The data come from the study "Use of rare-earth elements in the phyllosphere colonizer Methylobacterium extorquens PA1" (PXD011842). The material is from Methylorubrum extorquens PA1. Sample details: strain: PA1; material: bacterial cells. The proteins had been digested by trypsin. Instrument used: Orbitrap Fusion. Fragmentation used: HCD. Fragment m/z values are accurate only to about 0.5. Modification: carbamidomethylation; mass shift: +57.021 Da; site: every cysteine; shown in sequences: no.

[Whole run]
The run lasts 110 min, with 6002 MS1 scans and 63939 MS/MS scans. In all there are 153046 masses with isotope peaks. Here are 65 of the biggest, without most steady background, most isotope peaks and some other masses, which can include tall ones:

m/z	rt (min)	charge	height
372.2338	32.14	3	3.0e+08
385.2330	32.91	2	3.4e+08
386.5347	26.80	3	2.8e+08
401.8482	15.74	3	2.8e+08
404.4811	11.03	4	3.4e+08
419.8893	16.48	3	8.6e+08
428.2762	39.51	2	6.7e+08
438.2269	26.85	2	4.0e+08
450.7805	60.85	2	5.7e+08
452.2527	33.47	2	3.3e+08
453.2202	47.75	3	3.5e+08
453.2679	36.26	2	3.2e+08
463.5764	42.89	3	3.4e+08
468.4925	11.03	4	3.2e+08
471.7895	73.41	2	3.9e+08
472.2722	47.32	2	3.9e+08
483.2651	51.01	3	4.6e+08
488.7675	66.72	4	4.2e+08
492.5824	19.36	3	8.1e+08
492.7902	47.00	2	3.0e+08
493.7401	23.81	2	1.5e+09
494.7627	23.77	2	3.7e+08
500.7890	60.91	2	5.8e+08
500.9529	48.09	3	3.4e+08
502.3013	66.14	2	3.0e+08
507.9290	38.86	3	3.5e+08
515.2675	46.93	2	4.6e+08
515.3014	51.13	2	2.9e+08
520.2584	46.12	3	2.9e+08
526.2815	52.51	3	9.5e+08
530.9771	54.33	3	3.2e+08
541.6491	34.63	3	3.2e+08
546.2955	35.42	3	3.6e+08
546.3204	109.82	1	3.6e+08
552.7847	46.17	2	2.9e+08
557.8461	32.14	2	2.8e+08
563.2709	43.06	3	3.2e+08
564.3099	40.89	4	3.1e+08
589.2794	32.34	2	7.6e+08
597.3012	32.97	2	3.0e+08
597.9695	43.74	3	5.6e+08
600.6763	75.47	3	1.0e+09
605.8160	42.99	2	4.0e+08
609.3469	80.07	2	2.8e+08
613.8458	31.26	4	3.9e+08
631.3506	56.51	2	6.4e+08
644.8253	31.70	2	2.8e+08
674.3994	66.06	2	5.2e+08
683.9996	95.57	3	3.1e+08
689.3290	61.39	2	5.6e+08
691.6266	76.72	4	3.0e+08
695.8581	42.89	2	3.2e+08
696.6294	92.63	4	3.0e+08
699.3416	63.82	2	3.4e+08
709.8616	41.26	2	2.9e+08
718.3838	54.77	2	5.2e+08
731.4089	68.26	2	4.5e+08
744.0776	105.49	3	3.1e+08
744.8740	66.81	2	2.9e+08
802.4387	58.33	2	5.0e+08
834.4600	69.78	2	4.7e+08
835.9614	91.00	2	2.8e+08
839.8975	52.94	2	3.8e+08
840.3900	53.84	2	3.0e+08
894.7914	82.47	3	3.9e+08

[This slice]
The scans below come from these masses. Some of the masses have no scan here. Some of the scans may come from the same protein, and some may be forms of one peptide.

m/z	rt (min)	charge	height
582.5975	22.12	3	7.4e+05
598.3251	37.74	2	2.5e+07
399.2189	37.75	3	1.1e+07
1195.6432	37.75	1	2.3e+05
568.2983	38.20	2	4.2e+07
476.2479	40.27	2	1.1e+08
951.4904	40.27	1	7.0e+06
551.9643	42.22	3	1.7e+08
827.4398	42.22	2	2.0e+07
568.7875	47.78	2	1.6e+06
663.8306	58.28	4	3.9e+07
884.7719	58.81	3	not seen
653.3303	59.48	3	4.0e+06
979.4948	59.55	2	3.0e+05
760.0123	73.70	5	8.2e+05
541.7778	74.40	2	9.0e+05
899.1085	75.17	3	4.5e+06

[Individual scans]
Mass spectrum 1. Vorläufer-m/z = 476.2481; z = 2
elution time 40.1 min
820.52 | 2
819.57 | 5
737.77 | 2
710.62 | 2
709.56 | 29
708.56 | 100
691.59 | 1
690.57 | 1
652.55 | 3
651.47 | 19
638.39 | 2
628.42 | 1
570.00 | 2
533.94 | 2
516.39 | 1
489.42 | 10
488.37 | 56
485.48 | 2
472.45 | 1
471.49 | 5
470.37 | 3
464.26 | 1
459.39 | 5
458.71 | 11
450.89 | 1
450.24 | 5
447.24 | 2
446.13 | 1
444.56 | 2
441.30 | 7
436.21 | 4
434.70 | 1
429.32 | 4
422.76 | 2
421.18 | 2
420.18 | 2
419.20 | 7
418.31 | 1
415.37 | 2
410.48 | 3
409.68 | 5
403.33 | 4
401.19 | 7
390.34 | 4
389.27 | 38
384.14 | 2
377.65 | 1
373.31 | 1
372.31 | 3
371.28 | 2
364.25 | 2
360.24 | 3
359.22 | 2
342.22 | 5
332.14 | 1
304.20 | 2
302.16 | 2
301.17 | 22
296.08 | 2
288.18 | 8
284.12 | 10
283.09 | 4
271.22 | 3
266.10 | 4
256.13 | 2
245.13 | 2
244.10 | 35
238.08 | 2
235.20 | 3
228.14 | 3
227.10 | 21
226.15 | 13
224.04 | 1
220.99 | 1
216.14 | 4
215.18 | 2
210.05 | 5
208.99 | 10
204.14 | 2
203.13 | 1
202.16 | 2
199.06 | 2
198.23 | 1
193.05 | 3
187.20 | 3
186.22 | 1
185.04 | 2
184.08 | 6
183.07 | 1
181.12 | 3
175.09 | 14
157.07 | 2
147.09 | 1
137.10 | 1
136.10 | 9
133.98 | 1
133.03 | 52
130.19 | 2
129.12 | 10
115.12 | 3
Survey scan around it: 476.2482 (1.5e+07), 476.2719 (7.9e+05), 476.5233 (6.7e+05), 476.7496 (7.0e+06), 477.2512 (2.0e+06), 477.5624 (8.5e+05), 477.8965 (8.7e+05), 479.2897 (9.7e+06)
What each peak is: Y immonium at 136.10; y1 at 175.09; a2 at 216.14; b2-H2O at 226.15; b2-NH3 at 227.10; b2 at 244.10; y2-NH3 at 271.22; b3-H2O at 283.09; b3-NH3 at 284.12; y2 at 288.18; b3 at 301.17; y3-H2O at 371.28; y3-NH3 at 372.31; y3 at 389.27; y3 13C at 390.34; a4 at 436.21; b4-NH3 at 447.24; y4-H2O at 470.37; y4 at 488.37; y4 13C at 489.42; y5 at 651.47; y5 13C at 652.55; y6 at 708.56; y6 13C at 709.56
ID: DQGYVTLR (99%)
From: Large ribosomal subunit protein uL2 (rplB, A9W4Q4, Methylorubrum extorquens)

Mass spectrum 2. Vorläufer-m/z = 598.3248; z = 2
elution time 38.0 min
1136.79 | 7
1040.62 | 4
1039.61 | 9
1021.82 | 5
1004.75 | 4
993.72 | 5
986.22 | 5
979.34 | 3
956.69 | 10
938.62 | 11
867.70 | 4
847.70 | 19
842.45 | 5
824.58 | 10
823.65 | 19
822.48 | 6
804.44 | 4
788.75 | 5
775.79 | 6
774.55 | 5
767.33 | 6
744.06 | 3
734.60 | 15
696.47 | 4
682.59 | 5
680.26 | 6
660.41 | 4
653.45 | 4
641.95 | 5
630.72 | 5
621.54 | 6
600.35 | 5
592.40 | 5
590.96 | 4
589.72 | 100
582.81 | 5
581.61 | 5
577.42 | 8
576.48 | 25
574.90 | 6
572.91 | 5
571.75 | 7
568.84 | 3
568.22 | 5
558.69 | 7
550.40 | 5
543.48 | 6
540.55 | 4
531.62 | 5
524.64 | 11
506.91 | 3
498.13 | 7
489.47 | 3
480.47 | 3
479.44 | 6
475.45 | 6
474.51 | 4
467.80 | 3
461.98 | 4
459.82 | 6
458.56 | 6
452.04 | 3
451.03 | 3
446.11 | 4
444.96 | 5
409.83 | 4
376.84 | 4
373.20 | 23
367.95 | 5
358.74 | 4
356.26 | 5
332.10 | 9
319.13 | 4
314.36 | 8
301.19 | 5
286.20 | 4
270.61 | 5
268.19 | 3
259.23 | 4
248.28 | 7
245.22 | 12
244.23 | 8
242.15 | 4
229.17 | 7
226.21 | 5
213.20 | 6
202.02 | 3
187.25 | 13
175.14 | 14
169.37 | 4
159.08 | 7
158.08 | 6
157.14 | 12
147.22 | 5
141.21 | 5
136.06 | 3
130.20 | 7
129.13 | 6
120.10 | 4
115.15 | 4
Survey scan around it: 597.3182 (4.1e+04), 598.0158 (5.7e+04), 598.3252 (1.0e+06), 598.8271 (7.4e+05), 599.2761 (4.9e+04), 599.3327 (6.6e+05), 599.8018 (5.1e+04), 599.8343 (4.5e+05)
What each peak is: F immonium at 120.10; a1 at 129.13; y1-H2O at 157.14; y1 at 175.14; y2-H2O at 244.23; y2-NH3 at 245.22; b3-NH3 at 356.26; b3 at 373.20; parent-H2O^2 at 589.72; b5 at 621.54; b6 at 734.60; y7 at 823.65; y7 13C at 824.58; b7 at 847.70; y8 at 938.62; y9 at 1039.61; y9 13C at 1040.62
ID: RTDTFILSSR (99%)
From: Large ribosomal subunit protein uL2 (rplB, A9W4Q4, Methylorubrum extorquens)

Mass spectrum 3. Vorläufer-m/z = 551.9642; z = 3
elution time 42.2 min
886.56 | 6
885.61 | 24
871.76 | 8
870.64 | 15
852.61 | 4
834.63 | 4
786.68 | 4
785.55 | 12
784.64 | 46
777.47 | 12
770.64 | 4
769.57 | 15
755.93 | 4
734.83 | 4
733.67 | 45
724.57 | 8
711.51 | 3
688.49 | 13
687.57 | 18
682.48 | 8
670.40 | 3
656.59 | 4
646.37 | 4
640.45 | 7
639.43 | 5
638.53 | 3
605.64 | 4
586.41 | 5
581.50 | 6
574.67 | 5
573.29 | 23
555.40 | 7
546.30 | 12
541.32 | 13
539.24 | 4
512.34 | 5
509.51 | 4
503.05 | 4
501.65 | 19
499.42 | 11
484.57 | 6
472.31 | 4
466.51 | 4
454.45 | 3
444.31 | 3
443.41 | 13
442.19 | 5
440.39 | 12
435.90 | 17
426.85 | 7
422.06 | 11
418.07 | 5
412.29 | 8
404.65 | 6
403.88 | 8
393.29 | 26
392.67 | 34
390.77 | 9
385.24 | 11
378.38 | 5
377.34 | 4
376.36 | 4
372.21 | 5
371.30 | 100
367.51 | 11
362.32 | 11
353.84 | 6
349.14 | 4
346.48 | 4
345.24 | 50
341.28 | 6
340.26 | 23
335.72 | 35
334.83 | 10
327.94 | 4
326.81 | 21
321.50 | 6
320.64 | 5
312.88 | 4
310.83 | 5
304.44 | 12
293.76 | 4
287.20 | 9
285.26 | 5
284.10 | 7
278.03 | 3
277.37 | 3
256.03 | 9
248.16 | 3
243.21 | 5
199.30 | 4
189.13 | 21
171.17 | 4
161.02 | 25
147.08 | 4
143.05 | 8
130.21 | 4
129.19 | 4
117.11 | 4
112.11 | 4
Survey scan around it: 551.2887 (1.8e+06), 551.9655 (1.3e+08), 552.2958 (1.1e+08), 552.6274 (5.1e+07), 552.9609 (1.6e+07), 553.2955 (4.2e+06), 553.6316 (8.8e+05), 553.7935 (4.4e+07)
What each peak is: b2 at 189.13; b6^2 at 287.20; b7^2 at 335.72; y3 at 345.24; b8^2 at 385.24; b9^2 at 435.90; y8^2 at 443.41; y10^2 at 541.32; parent-H2O^3 at 546.30; b6-H2O at 555.40; b6 at 573.29; b7 at 670.40; y6 at 687.57; y14^2 at 733.67; b8 at 769.57; b8 13C at 770.64; y7 at 784.64; y7 13C at 785.55; b9 at 870.64; b9 13C at 871.76; y8 at 885.61; y8 13C at 886.56
ID: TSGGRNPVTPWGVPTK (99%)
From: Large ribosomal subunit protein uL2 (rplB, A9W4Q4, Methylorubrum extorquens)

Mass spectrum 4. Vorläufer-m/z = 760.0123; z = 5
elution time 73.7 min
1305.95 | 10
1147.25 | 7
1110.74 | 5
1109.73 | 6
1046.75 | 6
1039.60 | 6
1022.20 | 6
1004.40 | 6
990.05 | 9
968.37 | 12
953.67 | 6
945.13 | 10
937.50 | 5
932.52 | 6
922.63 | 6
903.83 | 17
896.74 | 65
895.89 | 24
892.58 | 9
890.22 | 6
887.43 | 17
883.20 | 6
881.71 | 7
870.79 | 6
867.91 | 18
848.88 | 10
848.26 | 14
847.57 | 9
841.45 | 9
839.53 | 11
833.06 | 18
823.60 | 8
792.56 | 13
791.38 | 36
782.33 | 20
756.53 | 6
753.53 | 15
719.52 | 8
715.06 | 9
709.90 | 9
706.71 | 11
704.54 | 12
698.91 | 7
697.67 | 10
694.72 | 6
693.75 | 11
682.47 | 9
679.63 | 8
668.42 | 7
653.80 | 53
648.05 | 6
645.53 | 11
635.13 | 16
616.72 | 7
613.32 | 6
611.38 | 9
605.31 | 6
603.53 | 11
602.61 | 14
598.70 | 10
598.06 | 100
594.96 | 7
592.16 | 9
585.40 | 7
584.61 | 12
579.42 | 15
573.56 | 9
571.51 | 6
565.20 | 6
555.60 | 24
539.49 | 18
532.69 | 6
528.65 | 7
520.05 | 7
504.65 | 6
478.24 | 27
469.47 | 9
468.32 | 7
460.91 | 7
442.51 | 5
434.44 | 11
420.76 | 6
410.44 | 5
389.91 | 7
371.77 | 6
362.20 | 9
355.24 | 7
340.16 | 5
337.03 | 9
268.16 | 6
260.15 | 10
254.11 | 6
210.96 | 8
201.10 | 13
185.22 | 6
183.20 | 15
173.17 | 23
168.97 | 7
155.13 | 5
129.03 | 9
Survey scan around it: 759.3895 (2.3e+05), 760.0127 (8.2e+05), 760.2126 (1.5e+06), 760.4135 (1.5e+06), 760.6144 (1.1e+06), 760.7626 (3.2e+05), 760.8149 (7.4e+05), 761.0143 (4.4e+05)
What each peak is: y1-H2O at 129.03; a2 at 173.17; b2 at 201.10; y2 at 260.15; b4 at 355.24; y10^2 at 555.60; b6 at 598.06; y12^2 at 653.80; y15^2 at 791.38; b28^3 at 896.74; b19^2 at 932.52; b20^2 at 968.37; y12 at 1305.95
ID: LSPGDKVIAGESVDVKPGNAAPIGSMPVGTIVHNVELK (98%)
From: Large ribosomal subunit protein uL2 (rplB, A9W4Q4, Methylorubrum extorquens)

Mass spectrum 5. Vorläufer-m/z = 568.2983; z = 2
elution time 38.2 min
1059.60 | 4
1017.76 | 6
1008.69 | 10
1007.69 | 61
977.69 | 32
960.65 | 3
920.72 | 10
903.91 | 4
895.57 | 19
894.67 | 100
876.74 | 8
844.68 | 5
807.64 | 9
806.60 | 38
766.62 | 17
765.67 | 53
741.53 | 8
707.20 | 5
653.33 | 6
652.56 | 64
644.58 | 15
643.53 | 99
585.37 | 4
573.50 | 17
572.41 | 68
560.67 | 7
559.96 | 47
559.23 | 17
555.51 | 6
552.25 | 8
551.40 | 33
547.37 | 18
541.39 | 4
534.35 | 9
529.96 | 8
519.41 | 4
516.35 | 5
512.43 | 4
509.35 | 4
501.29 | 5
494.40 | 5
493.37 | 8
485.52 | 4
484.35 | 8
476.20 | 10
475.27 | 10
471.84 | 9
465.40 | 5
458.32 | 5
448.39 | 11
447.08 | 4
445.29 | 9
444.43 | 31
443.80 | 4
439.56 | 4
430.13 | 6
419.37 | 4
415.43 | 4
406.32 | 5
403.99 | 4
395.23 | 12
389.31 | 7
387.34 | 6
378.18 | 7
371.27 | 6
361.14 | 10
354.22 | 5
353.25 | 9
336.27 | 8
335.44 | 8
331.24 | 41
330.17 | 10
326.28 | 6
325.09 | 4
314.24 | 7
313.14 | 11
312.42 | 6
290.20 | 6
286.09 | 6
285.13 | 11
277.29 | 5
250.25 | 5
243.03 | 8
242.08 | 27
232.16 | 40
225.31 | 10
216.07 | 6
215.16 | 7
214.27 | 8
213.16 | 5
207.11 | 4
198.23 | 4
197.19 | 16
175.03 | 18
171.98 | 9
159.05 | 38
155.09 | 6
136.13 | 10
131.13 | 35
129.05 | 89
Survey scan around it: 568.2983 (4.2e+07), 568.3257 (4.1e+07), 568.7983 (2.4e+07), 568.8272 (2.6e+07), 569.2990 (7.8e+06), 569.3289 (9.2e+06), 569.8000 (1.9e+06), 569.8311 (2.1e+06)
What each peak is: a2 at 131.13; Y immonium at 136.13; b2 at 159.05; y1 at 175.03; y2-H2O at 214.27; y2 at 232.16; b4-NH3 at 313.14; b4 at 330.17; y3 at 331.24; y4 at 444.43; y4 13C at 445.29; b5-H2O at 475.27; b5 at 493.37; b6-NH3 at 547.37; parent-H2O^2 at 559.23; y5 at 572.41; y5 13C at 573.50; y6 at 643.53; y6 13C at 644.58; y7 at 806.60; y7 13C at 807.64; y8 at 920.72; y9-NH3 at 960.65; y9 at 977.69
ID: SAGNYAQIVGR (99%)
From: Large ribosomal subunit protein uL2 (rplB, A9W4Q4, Methylorubrum extorquens)

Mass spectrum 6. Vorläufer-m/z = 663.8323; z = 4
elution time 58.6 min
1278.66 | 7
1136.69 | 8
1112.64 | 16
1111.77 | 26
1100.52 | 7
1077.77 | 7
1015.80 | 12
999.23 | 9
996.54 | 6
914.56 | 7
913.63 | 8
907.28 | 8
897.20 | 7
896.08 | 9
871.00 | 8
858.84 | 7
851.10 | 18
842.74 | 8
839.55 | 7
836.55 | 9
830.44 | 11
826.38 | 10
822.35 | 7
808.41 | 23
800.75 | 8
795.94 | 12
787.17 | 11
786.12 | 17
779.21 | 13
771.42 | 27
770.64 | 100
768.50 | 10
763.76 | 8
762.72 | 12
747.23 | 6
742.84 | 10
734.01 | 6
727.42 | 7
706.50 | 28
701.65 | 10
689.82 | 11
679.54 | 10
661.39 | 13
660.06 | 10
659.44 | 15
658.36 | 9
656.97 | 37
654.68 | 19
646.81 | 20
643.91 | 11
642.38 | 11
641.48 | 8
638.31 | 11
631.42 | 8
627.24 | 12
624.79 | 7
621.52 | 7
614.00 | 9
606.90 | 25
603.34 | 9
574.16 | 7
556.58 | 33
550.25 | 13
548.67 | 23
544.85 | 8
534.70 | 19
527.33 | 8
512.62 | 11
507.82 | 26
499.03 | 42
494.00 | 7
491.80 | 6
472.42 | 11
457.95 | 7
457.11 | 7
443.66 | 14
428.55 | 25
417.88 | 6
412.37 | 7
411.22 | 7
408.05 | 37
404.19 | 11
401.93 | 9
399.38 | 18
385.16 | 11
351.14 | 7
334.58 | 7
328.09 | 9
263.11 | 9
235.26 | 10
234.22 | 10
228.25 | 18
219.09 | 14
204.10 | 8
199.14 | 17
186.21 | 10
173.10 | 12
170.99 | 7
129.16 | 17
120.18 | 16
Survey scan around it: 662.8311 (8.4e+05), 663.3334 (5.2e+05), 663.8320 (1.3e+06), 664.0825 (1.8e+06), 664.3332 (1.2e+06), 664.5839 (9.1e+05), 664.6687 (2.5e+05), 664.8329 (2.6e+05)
What each peak is: F immonium at 120.18; y1-H2O at 129.16; y2-H2O at 186.21; y2 at 204.10; y4 at 404.19; b9^2 or y9^2 at 507.82; y10^2 at 556.58; b12^2 at 621.52; y6 at 631.42; y12^2 at 656.97; parent-H2O^4 at 659.44; y13^2 at 706.50; y15^2 at 770.64; b8 at 913.63
ID: LVHGQCFATVGAVSNPDHMNISLGK (98%)
From: Large ribosomal subunit protein uL2 (rplB, A9W4Q4, Methylorubrum extorquens)

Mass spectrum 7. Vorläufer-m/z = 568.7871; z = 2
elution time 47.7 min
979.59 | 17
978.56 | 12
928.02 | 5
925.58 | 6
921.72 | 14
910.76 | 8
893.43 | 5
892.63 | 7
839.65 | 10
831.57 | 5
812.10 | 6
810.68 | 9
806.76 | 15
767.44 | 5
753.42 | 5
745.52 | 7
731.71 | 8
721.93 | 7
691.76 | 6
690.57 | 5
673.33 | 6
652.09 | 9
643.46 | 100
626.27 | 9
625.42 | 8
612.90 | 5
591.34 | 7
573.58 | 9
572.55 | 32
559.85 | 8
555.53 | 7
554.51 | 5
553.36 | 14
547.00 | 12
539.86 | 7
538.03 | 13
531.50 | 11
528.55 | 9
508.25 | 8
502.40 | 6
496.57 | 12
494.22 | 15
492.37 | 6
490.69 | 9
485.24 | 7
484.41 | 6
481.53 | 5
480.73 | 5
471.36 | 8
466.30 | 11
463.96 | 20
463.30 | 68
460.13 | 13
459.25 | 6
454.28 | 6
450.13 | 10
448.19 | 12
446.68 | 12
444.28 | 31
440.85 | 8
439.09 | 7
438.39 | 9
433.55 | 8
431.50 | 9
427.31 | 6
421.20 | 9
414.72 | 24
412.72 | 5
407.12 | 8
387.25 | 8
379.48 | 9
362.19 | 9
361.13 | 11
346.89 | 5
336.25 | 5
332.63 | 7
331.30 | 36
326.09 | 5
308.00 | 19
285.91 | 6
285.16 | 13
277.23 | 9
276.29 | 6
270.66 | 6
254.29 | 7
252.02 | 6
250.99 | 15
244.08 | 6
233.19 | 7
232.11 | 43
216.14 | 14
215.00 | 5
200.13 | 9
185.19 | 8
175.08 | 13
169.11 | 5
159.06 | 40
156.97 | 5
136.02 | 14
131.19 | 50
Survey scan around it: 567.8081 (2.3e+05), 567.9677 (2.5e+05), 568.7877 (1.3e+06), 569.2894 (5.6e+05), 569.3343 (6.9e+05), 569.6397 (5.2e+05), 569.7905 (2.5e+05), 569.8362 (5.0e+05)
Relative to scan 5, the neutral mass is about 0.98 Da heavier. Shared peaks include scan 5's b2, y1, y2, y3, y4, y5 and y6.
What each peak is: a2 at 131.19; Y immonium at 136.02; b2 at 159.06; y1 at 175.08; b3 at 216.14; y2 at 232.11; y3 at 331.30; y4-NH3 at 427.31; y4 at 444.28; b5 at 494.22; parent-H2O^2 at 559.85; y5 at 572.55; y5 13C at 573.58; y6 at 643.46; y8 at 921.72; y9 at 978.56
ID: SAGN[Deamidated]YAQIVGR (99%)
From: Large ribosomal subunit protein uL2 (rplB, A9W4Q4, Methylorubrum extorquens)

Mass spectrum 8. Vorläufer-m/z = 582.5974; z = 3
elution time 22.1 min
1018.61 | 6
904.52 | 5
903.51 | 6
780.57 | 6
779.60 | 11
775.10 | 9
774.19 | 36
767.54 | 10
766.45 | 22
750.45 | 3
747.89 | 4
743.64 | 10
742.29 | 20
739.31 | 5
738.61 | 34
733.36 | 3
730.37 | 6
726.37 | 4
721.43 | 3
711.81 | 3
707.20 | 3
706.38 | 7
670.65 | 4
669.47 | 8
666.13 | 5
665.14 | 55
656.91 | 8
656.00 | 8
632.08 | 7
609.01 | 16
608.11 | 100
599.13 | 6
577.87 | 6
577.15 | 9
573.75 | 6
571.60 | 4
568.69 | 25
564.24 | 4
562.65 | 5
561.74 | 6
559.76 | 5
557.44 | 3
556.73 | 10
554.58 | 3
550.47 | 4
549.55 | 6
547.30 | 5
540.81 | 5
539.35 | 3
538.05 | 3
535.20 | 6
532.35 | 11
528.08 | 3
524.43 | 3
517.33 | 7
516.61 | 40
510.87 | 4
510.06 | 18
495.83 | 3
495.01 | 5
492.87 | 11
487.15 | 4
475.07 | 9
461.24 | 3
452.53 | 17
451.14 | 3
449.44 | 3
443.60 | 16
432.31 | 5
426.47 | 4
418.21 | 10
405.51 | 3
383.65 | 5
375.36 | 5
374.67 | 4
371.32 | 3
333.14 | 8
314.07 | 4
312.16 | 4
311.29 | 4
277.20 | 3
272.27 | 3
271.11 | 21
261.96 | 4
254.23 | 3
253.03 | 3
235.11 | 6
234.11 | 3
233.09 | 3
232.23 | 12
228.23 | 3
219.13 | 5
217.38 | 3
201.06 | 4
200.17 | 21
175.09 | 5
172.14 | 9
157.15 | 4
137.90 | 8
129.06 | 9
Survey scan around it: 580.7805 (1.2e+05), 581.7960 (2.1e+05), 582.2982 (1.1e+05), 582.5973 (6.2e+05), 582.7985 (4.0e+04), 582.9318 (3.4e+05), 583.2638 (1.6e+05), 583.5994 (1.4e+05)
What each peak is: y1-H2O at 157.15; a2 at 172.14; y1 at 175.09; b2 at 200.17; y2 at 232.23; b3 at 271.11; b4 or y4 at 418.21; y9^2 at 452.53; y14^3 at 492.87; y10^2 at 510.06; y15^3 at 516.61; y6 at 532.35; b10^2 at 539.35; y12^2 or b11^2 at 608.11; b13-H2O^2 or y13-H2O^2 at 656.00; y13^2 or b13^2 at 665.14; y7 at 669.47; y7 13C at 670.65; y14^2 at 738.61; y8 at 766.45; y8 13C at 767.54; y15^2 at 774.19; y9 at 903.51; y10 at 1018.61
ID: [Carbamyl]-GVAM[Oxidation]NPVDHPHGGGEGR (75%)
From: Large ribosomal subunit protein uL2 (rplB, A9W4Q4, Methylorubrum extorquens), if the peptide is right

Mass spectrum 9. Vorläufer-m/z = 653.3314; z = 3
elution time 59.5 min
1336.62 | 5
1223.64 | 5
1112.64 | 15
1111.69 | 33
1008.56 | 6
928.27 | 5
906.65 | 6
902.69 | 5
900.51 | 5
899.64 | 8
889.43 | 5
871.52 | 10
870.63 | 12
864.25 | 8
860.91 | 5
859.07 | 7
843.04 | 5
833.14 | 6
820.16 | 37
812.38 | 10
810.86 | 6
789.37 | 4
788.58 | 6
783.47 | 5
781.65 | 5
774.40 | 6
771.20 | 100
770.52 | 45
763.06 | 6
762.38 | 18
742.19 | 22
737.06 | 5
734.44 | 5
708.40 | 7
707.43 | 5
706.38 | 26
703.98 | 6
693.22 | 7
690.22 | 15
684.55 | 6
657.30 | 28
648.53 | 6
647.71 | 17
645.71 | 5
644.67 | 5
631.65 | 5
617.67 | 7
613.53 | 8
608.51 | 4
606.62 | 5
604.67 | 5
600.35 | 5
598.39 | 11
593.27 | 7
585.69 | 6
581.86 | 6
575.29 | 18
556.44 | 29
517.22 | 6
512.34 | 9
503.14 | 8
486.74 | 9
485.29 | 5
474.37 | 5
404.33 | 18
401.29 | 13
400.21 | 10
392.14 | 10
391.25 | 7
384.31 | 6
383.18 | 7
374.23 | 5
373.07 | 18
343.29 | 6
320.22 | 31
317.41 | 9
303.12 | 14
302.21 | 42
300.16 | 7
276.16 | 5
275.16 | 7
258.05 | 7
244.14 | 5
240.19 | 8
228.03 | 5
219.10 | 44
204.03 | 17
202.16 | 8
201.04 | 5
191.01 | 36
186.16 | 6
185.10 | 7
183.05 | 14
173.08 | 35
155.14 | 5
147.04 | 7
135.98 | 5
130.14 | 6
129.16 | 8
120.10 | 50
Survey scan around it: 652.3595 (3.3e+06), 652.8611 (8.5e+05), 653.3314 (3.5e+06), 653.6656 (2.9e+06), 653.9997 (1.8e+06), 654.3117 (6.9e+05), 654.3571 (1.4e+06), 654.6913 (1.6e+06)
Relative to scan 6, this peptide measures about 694.33 Da lighter. Shared peaks include that scan's y2, y4, y10^2, y12^2, y13^2 and y15^2. Moved by the same mass: that scan's b8 to 219.10 (b2 here).
What each peak is: F immonium at 120.10; y1-H2O at 129.16; y1 at 147.04; a2 at 191.01; y2 at 204.03; b2 at 219.10; b3-H2O at 302.21; y3 at 317.41; b3 at 320.22; b4-H2O at 401.29; y4 at 404.33; y5 at 517.22; y10^2 at 556.44; y12^2 at 657.30; y13^2 at 706.38; y14^2 at 742.19; y7 at 762.38; y15^2 at 770.52; b16-H2O^2 at 812.38; y16^2 at 820.16; y17^2 at 870.63; y8 at 899.64; y8 13C at 900.51; y10 at 1111.69; y10 13C at 1112.64
ID: FATVGAVSNPDHMNISLGK (99%)
From: Large ribosomal subunit protein uL2 (rplB, A9W4Q4, Methylorubrum extorquens)

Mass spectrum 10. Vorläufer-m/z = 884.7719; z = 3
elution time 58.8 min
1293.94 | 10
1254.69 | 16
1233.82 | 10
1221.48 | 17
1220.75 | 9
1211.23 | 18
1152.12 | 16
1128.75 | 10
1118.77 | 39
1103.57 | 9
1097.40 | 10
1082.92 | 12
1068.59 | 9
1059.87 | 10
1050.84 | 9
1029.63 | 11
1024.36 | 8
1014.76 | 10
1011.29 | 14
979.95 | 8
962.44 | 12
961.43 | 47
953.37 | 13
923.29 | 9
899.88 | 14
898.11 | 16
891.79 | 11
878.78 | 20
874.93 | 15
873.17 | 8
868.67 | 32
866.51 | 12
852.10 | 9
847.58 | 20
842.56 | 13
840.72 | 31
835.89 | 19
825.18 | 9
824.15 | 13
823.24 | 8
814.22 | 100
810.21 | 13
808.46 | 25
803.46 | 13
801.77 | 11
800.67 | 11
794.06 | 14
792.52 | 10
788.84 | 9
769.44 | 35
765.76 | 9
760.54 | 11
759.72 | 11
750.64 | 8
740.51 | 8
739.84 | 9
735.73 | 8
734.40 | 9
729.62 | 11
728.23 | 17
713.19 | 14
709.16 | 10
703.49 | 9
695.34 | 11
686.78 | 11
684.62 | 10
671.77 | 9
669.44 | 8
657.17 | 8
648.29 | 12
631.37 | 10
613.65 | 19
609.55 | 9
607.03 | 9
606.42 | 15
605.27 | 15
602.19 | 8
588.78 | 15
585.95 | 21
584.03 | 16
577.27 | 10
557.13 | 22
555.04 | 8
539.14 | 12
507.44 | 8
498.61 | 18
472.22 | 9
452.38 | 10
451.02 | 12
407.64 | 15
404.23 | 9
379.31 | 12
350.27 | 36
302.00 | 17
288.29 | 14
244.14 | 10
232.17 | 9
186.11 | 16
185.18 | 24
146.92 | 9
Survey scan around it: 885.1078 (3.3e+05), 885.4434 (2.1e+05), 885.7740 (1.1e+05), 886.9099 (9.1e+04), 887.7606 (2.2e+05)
What each peak is: y1 at 146.92; a2 at 185.18; b3 at 350.27; y4 at 404.23; b11^2 at 585.95; y6 at 631.37; b6 at 695.34; y23^3 at 814.22; b17-H2O^2 at 868.67; b20^2 at 1068.59; y22^2 at 1152.12; y23^2 at 1220.75
ID: LVHGQCFATVGAVSNPDHMNISLGK (99%)
From: Large ribosomal subunit protein uL2 (rplB, A9W4Q4, Methylorubrum extorquens)

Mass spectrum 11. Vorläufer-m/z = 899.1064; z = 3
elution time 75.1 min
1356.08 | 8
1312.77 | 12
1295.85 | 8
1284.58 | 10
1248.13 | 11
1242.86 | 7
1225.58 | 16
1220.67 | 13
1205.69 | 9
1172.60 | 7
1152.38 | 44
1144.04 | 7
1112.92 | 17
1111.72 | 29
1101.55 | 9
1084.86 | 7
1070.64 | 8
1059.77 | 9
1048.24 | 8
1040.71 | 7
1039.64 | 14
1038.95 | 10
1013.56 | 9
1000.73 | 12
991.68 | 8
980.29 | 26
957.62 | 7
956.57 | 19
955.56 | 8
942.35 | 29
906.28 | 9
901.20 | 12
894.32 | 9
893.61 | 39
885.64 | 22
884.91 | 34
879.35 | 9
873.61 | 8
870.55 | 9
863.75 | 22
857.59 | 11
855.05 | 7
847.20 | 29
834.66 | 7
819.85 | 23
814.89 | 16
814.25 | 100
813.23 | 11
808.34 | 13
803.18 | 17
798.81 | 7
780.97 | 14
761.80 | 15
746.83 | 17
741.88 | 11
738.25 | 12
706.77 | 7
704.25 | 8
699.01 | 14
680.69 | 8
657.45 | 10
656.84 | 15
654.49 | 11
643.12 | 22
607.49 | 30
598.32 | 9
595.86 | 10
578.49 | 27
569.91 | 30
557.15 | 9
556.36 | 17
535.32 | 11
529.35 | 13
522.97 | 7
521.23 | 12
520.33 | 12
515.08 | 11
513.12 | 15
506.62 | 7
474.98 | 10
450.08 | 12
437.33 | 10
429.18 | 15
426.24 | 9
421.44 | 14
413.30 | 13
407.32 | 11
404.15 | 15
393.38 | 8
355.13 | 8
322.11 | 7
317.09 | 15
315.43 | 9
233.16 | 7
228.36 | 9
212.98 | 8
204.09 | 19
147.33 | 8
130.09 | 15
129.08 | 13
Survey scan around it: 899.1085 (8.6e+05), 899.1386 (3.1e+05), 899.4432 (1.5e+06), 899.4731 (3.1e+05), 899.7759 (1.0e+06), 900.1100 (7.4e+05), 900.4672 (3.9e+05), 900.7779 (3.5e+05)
Against scan 6, this peptide measures about 43.00 Da heavier. Recurring here: that scan's y2 and y12^2. Moved by the same mass, divided by the ion's charge: scan 6's b8 to 956.57, b12^2 to 643.12.
What each peak is: y1 at 147.33; y2 at 204.09; a2 at 228.36; b3 at 393.38; b9^2 at 529.35; b5 at 578.49; b11^2 at 607.49; b12^2 at 643.12; y12^2 at 656.84; b6 at 738.25; y14^2 at 741.88; y23^3 at 814.25; y17^2 at 870.55; b7 at 885.64; y18^2 at 906.28; b8 at 956.57; b8 13C at 957.62; b9-H2O at 1039.64; b9-H2O 13C at 1040.71; y20^2 at 1059.77; y10 at 1111.72; y10 13C at 1112.92; y22^2 at 1152.38; y23^2 at 1220.67; y11 at 1225.58; b12 at 1284.58; y12 at 1312.77
ID: [Carbamyl]-LVHGQCFATVGAVSNPDHMNISLGK (60%)
From: Large ribosomal subunit protein uL2 (rplB, A9W4Q4, Methylorubrum extorquens), if the peptide is right

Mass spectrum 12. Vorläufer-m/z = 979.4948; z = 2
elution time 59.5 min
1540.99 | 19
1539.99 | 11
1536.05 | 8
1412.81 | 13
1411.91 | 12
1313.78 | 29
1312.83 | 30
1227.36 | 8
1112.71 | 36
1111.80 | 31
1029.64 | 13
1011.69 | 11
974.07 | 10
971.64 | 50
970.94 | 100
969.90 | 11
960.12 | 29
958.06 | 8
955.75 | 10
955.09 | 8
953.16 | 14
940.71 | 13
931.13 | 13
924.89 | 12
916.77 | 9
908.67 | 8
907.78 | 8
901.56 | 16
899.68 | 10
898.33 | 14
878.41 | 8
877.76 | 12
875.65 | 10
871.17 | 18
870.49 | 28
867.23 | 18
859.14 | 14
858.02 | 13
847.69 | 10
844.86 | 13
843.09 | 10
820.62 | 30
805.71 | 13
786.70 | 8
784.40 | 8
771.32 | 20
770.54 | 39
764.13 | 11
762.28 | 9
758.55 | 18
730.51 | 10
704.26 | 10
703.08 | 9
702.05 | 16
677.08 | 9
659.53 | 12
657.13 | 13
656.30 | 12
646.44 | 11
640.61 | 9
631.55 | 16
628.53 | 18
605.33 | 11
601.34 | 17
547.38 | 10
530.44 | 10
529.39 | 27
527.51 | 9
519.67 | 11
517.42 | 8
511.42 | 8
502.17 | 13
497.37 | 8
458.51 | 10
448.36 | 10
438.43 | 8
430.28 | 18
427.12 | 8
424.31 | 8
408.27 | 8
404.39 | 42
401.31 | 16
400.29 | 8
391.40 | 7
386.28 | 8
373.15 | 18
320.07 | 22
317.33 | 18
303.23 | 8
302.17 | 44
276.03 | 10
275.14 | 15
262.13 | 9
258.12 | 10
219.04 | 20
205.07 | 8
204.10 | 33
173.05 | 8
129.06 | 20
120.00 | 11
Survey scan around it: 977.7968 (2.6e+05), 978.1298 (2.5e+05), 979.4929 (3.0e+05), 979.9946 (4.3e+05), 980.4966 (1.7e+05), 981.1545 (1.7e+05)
Same neutral mass as scan 9, in a different charge state and at about the same time. The peaks in common include that scan's y3, y4, y5, y8, y10, y12^2, y15^2 and y17^2.
What each peak is: y2 at 204.10; b2 at 219.04; b3-H2O at 302.17; y3 at 317.33; b3 at 320.07; y4-H2O at 386.28; a4 at 391.40; b4-H2O at 401.31; y4 at 404.39; a5 at 448.36; y5 at 517.42; b6-H2O at 529.39; b6-H2O 13C at 530.44; b6 at 547.38; b7-H2O at 628.53; y6 at 631.55; b7 at 646.44; y12^2 at 657.13; y15^2 at 770.54; b9 at 847.69; y17^2 at 870.49; y8 at 899.68; parent-H2O^2 at 970.94; y10 at 1111.80; y12 at 1312.83; y12 13C at 1313.78; y13 at 1411.91; y15 at 1539.99
ID: FATVGAVSNPDHMNISLGK (99%)
From: Large ribosomal subunit protein uL2 (rplB, A9W4Q4, Methylorubrum extorquens)

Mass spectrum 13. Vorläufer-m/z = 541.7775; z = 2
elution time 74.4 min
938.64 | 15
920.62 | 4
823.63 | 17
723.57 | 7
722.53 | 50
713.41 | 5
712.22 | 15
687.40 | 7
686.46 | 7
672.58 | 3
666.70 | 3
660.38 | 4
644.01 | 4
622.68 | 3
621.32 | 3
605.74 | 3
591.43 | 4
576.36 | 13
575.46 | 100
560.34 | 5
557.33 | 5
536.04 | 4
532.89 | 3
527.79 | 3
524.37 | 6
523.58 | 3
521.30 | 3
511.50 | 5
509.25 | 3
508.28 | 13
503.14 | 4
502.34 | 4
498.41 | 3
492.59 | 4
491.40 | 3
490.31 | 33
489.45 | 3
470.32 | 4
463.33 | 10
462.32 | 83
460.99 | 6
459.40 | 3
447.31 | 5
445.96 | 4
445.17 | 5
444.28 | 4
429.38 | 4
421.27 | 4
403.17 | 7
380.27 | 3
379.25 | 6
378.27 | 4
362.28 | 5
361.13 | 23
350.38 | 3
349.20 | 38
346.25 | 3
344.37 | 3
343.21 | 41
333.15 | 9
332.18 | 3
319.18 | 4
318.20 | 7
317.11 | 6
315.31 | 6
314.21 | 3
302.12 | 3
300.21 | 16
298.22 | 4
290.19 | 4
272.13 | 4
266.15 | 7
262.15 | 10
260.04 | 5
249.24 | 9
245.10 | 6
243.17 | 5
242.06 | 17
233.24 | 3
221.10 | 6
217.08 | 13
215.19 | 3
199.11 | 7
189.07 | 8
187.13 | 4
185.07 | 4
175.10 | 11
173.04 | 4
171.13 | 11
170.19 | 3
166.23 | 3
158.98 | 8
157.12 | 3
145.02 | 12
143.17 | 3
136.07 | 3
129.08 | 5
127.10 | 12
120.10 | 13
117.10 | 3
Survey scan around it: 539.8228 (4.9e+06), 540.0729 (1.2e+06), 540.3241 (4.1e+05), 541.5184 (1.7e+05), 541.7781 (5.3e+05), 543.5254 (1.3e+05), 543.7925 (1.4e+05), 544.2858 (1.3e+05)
Compared with scan 2, this peptide measures about 113.09 Da lighter. Recurring here: scan 2's y1, y7 and y8. Shifted by that mass: scan 2's b3 to 260.04 (b2 here), b5 to 508.28 (b4 here), b6 to 621.32 (b5 here).
What each peak is: a1 at 117.10; F immonium at 120.10; b1 at 145.02; y1 at 175.10; b2-H2O at 242.06; b2 at 260.04; y2 at 262.15; a3 at 333.15; b3-H2O at 343.21; y3 at 349.20; y3 13C at 350.38; b3 at 361.13; b3 13C at 362.28; y4-H2O at 444.28; y4 at 462.32; y4 13C at 463.33; b4-H2O at 490.31; b4-H2O 13C at 491.40; b4 at 508.28; b4 13C at 509.25; y5 at 575.46; y5 13C at 576.36; b5 at 621.32; y6 at 722.53; y6 13C at 723.57; y7 at 823.63; y8-H2O at 920.62; y8 at 938.64
ID: [Carbamyl]-TDTFILSSR (90%)
From: Large ribosomal subunit protein uL2 (rplB, A9W4Q4, Methylorubrum extorquens)

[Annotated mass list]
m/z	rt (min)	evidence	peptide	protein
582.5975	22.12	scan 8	[Carbamyl]-GVAM[Oxidation]NPVDHPHGGGEGR (uncertain)	rplB, if the peptide is right
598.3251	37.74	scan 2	RTDTFILSSR	rplB
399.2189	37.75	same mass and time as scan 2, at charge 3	RTDTFILSSR	rplB
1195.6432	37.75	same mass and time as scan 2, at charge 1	RTDTFILSSR	rplB
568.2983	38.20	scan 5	SAGNYAQIVGR	rplB
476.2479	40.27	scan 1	DQGYVTLR	rplB
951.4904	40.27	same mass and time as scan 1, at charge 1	DQGYVTLR	rplB
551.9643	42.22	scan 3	TSGGRNPVTPWGVPTK	rplB
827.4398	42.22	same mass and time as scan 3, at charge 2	TSGGRNPVTPWGVPTK	rplB
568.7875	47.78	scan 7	SAGN[Deamidated]YAQIVGR	rplB
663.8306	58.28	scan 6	LVHGQCFATVGAVSNPDHMNISLGK	rplB
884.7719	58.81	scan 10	LVHGQCFATVGAVSNPDHMNISLGK	rplB
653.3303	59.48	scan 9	FATVGAVSNPDHMNISLGK	rplB
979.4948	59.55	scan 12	FATVGAVSNPDHMNISLGK	rplB
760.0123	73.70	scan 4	LSPGDKVIAGESVDVKPGNAAPIGSMPVGTIVHNVELK	rplB
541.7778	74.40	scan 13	[Carbamyl]-TDTFILSSR	rplB
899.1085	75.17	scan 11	[Carbamyl]-LVHGQCFATVGAVSNPDHMNISLGK (uncertain)	rplB, if the peptide is right

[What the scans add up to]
- Scans 1, 2, 3, 4, 5, 6, 7, 9, 10, 12 and 13: 8 peptides of Large ribosomal subunit protein uL2 (rplB, A9W4Q4, Methylorubrum extorquens). These scans cover residues 111-148, 158-176, 184-208, 240-255 and 264-273 of its 278 residues. Scans 8 and 11 may belong here too.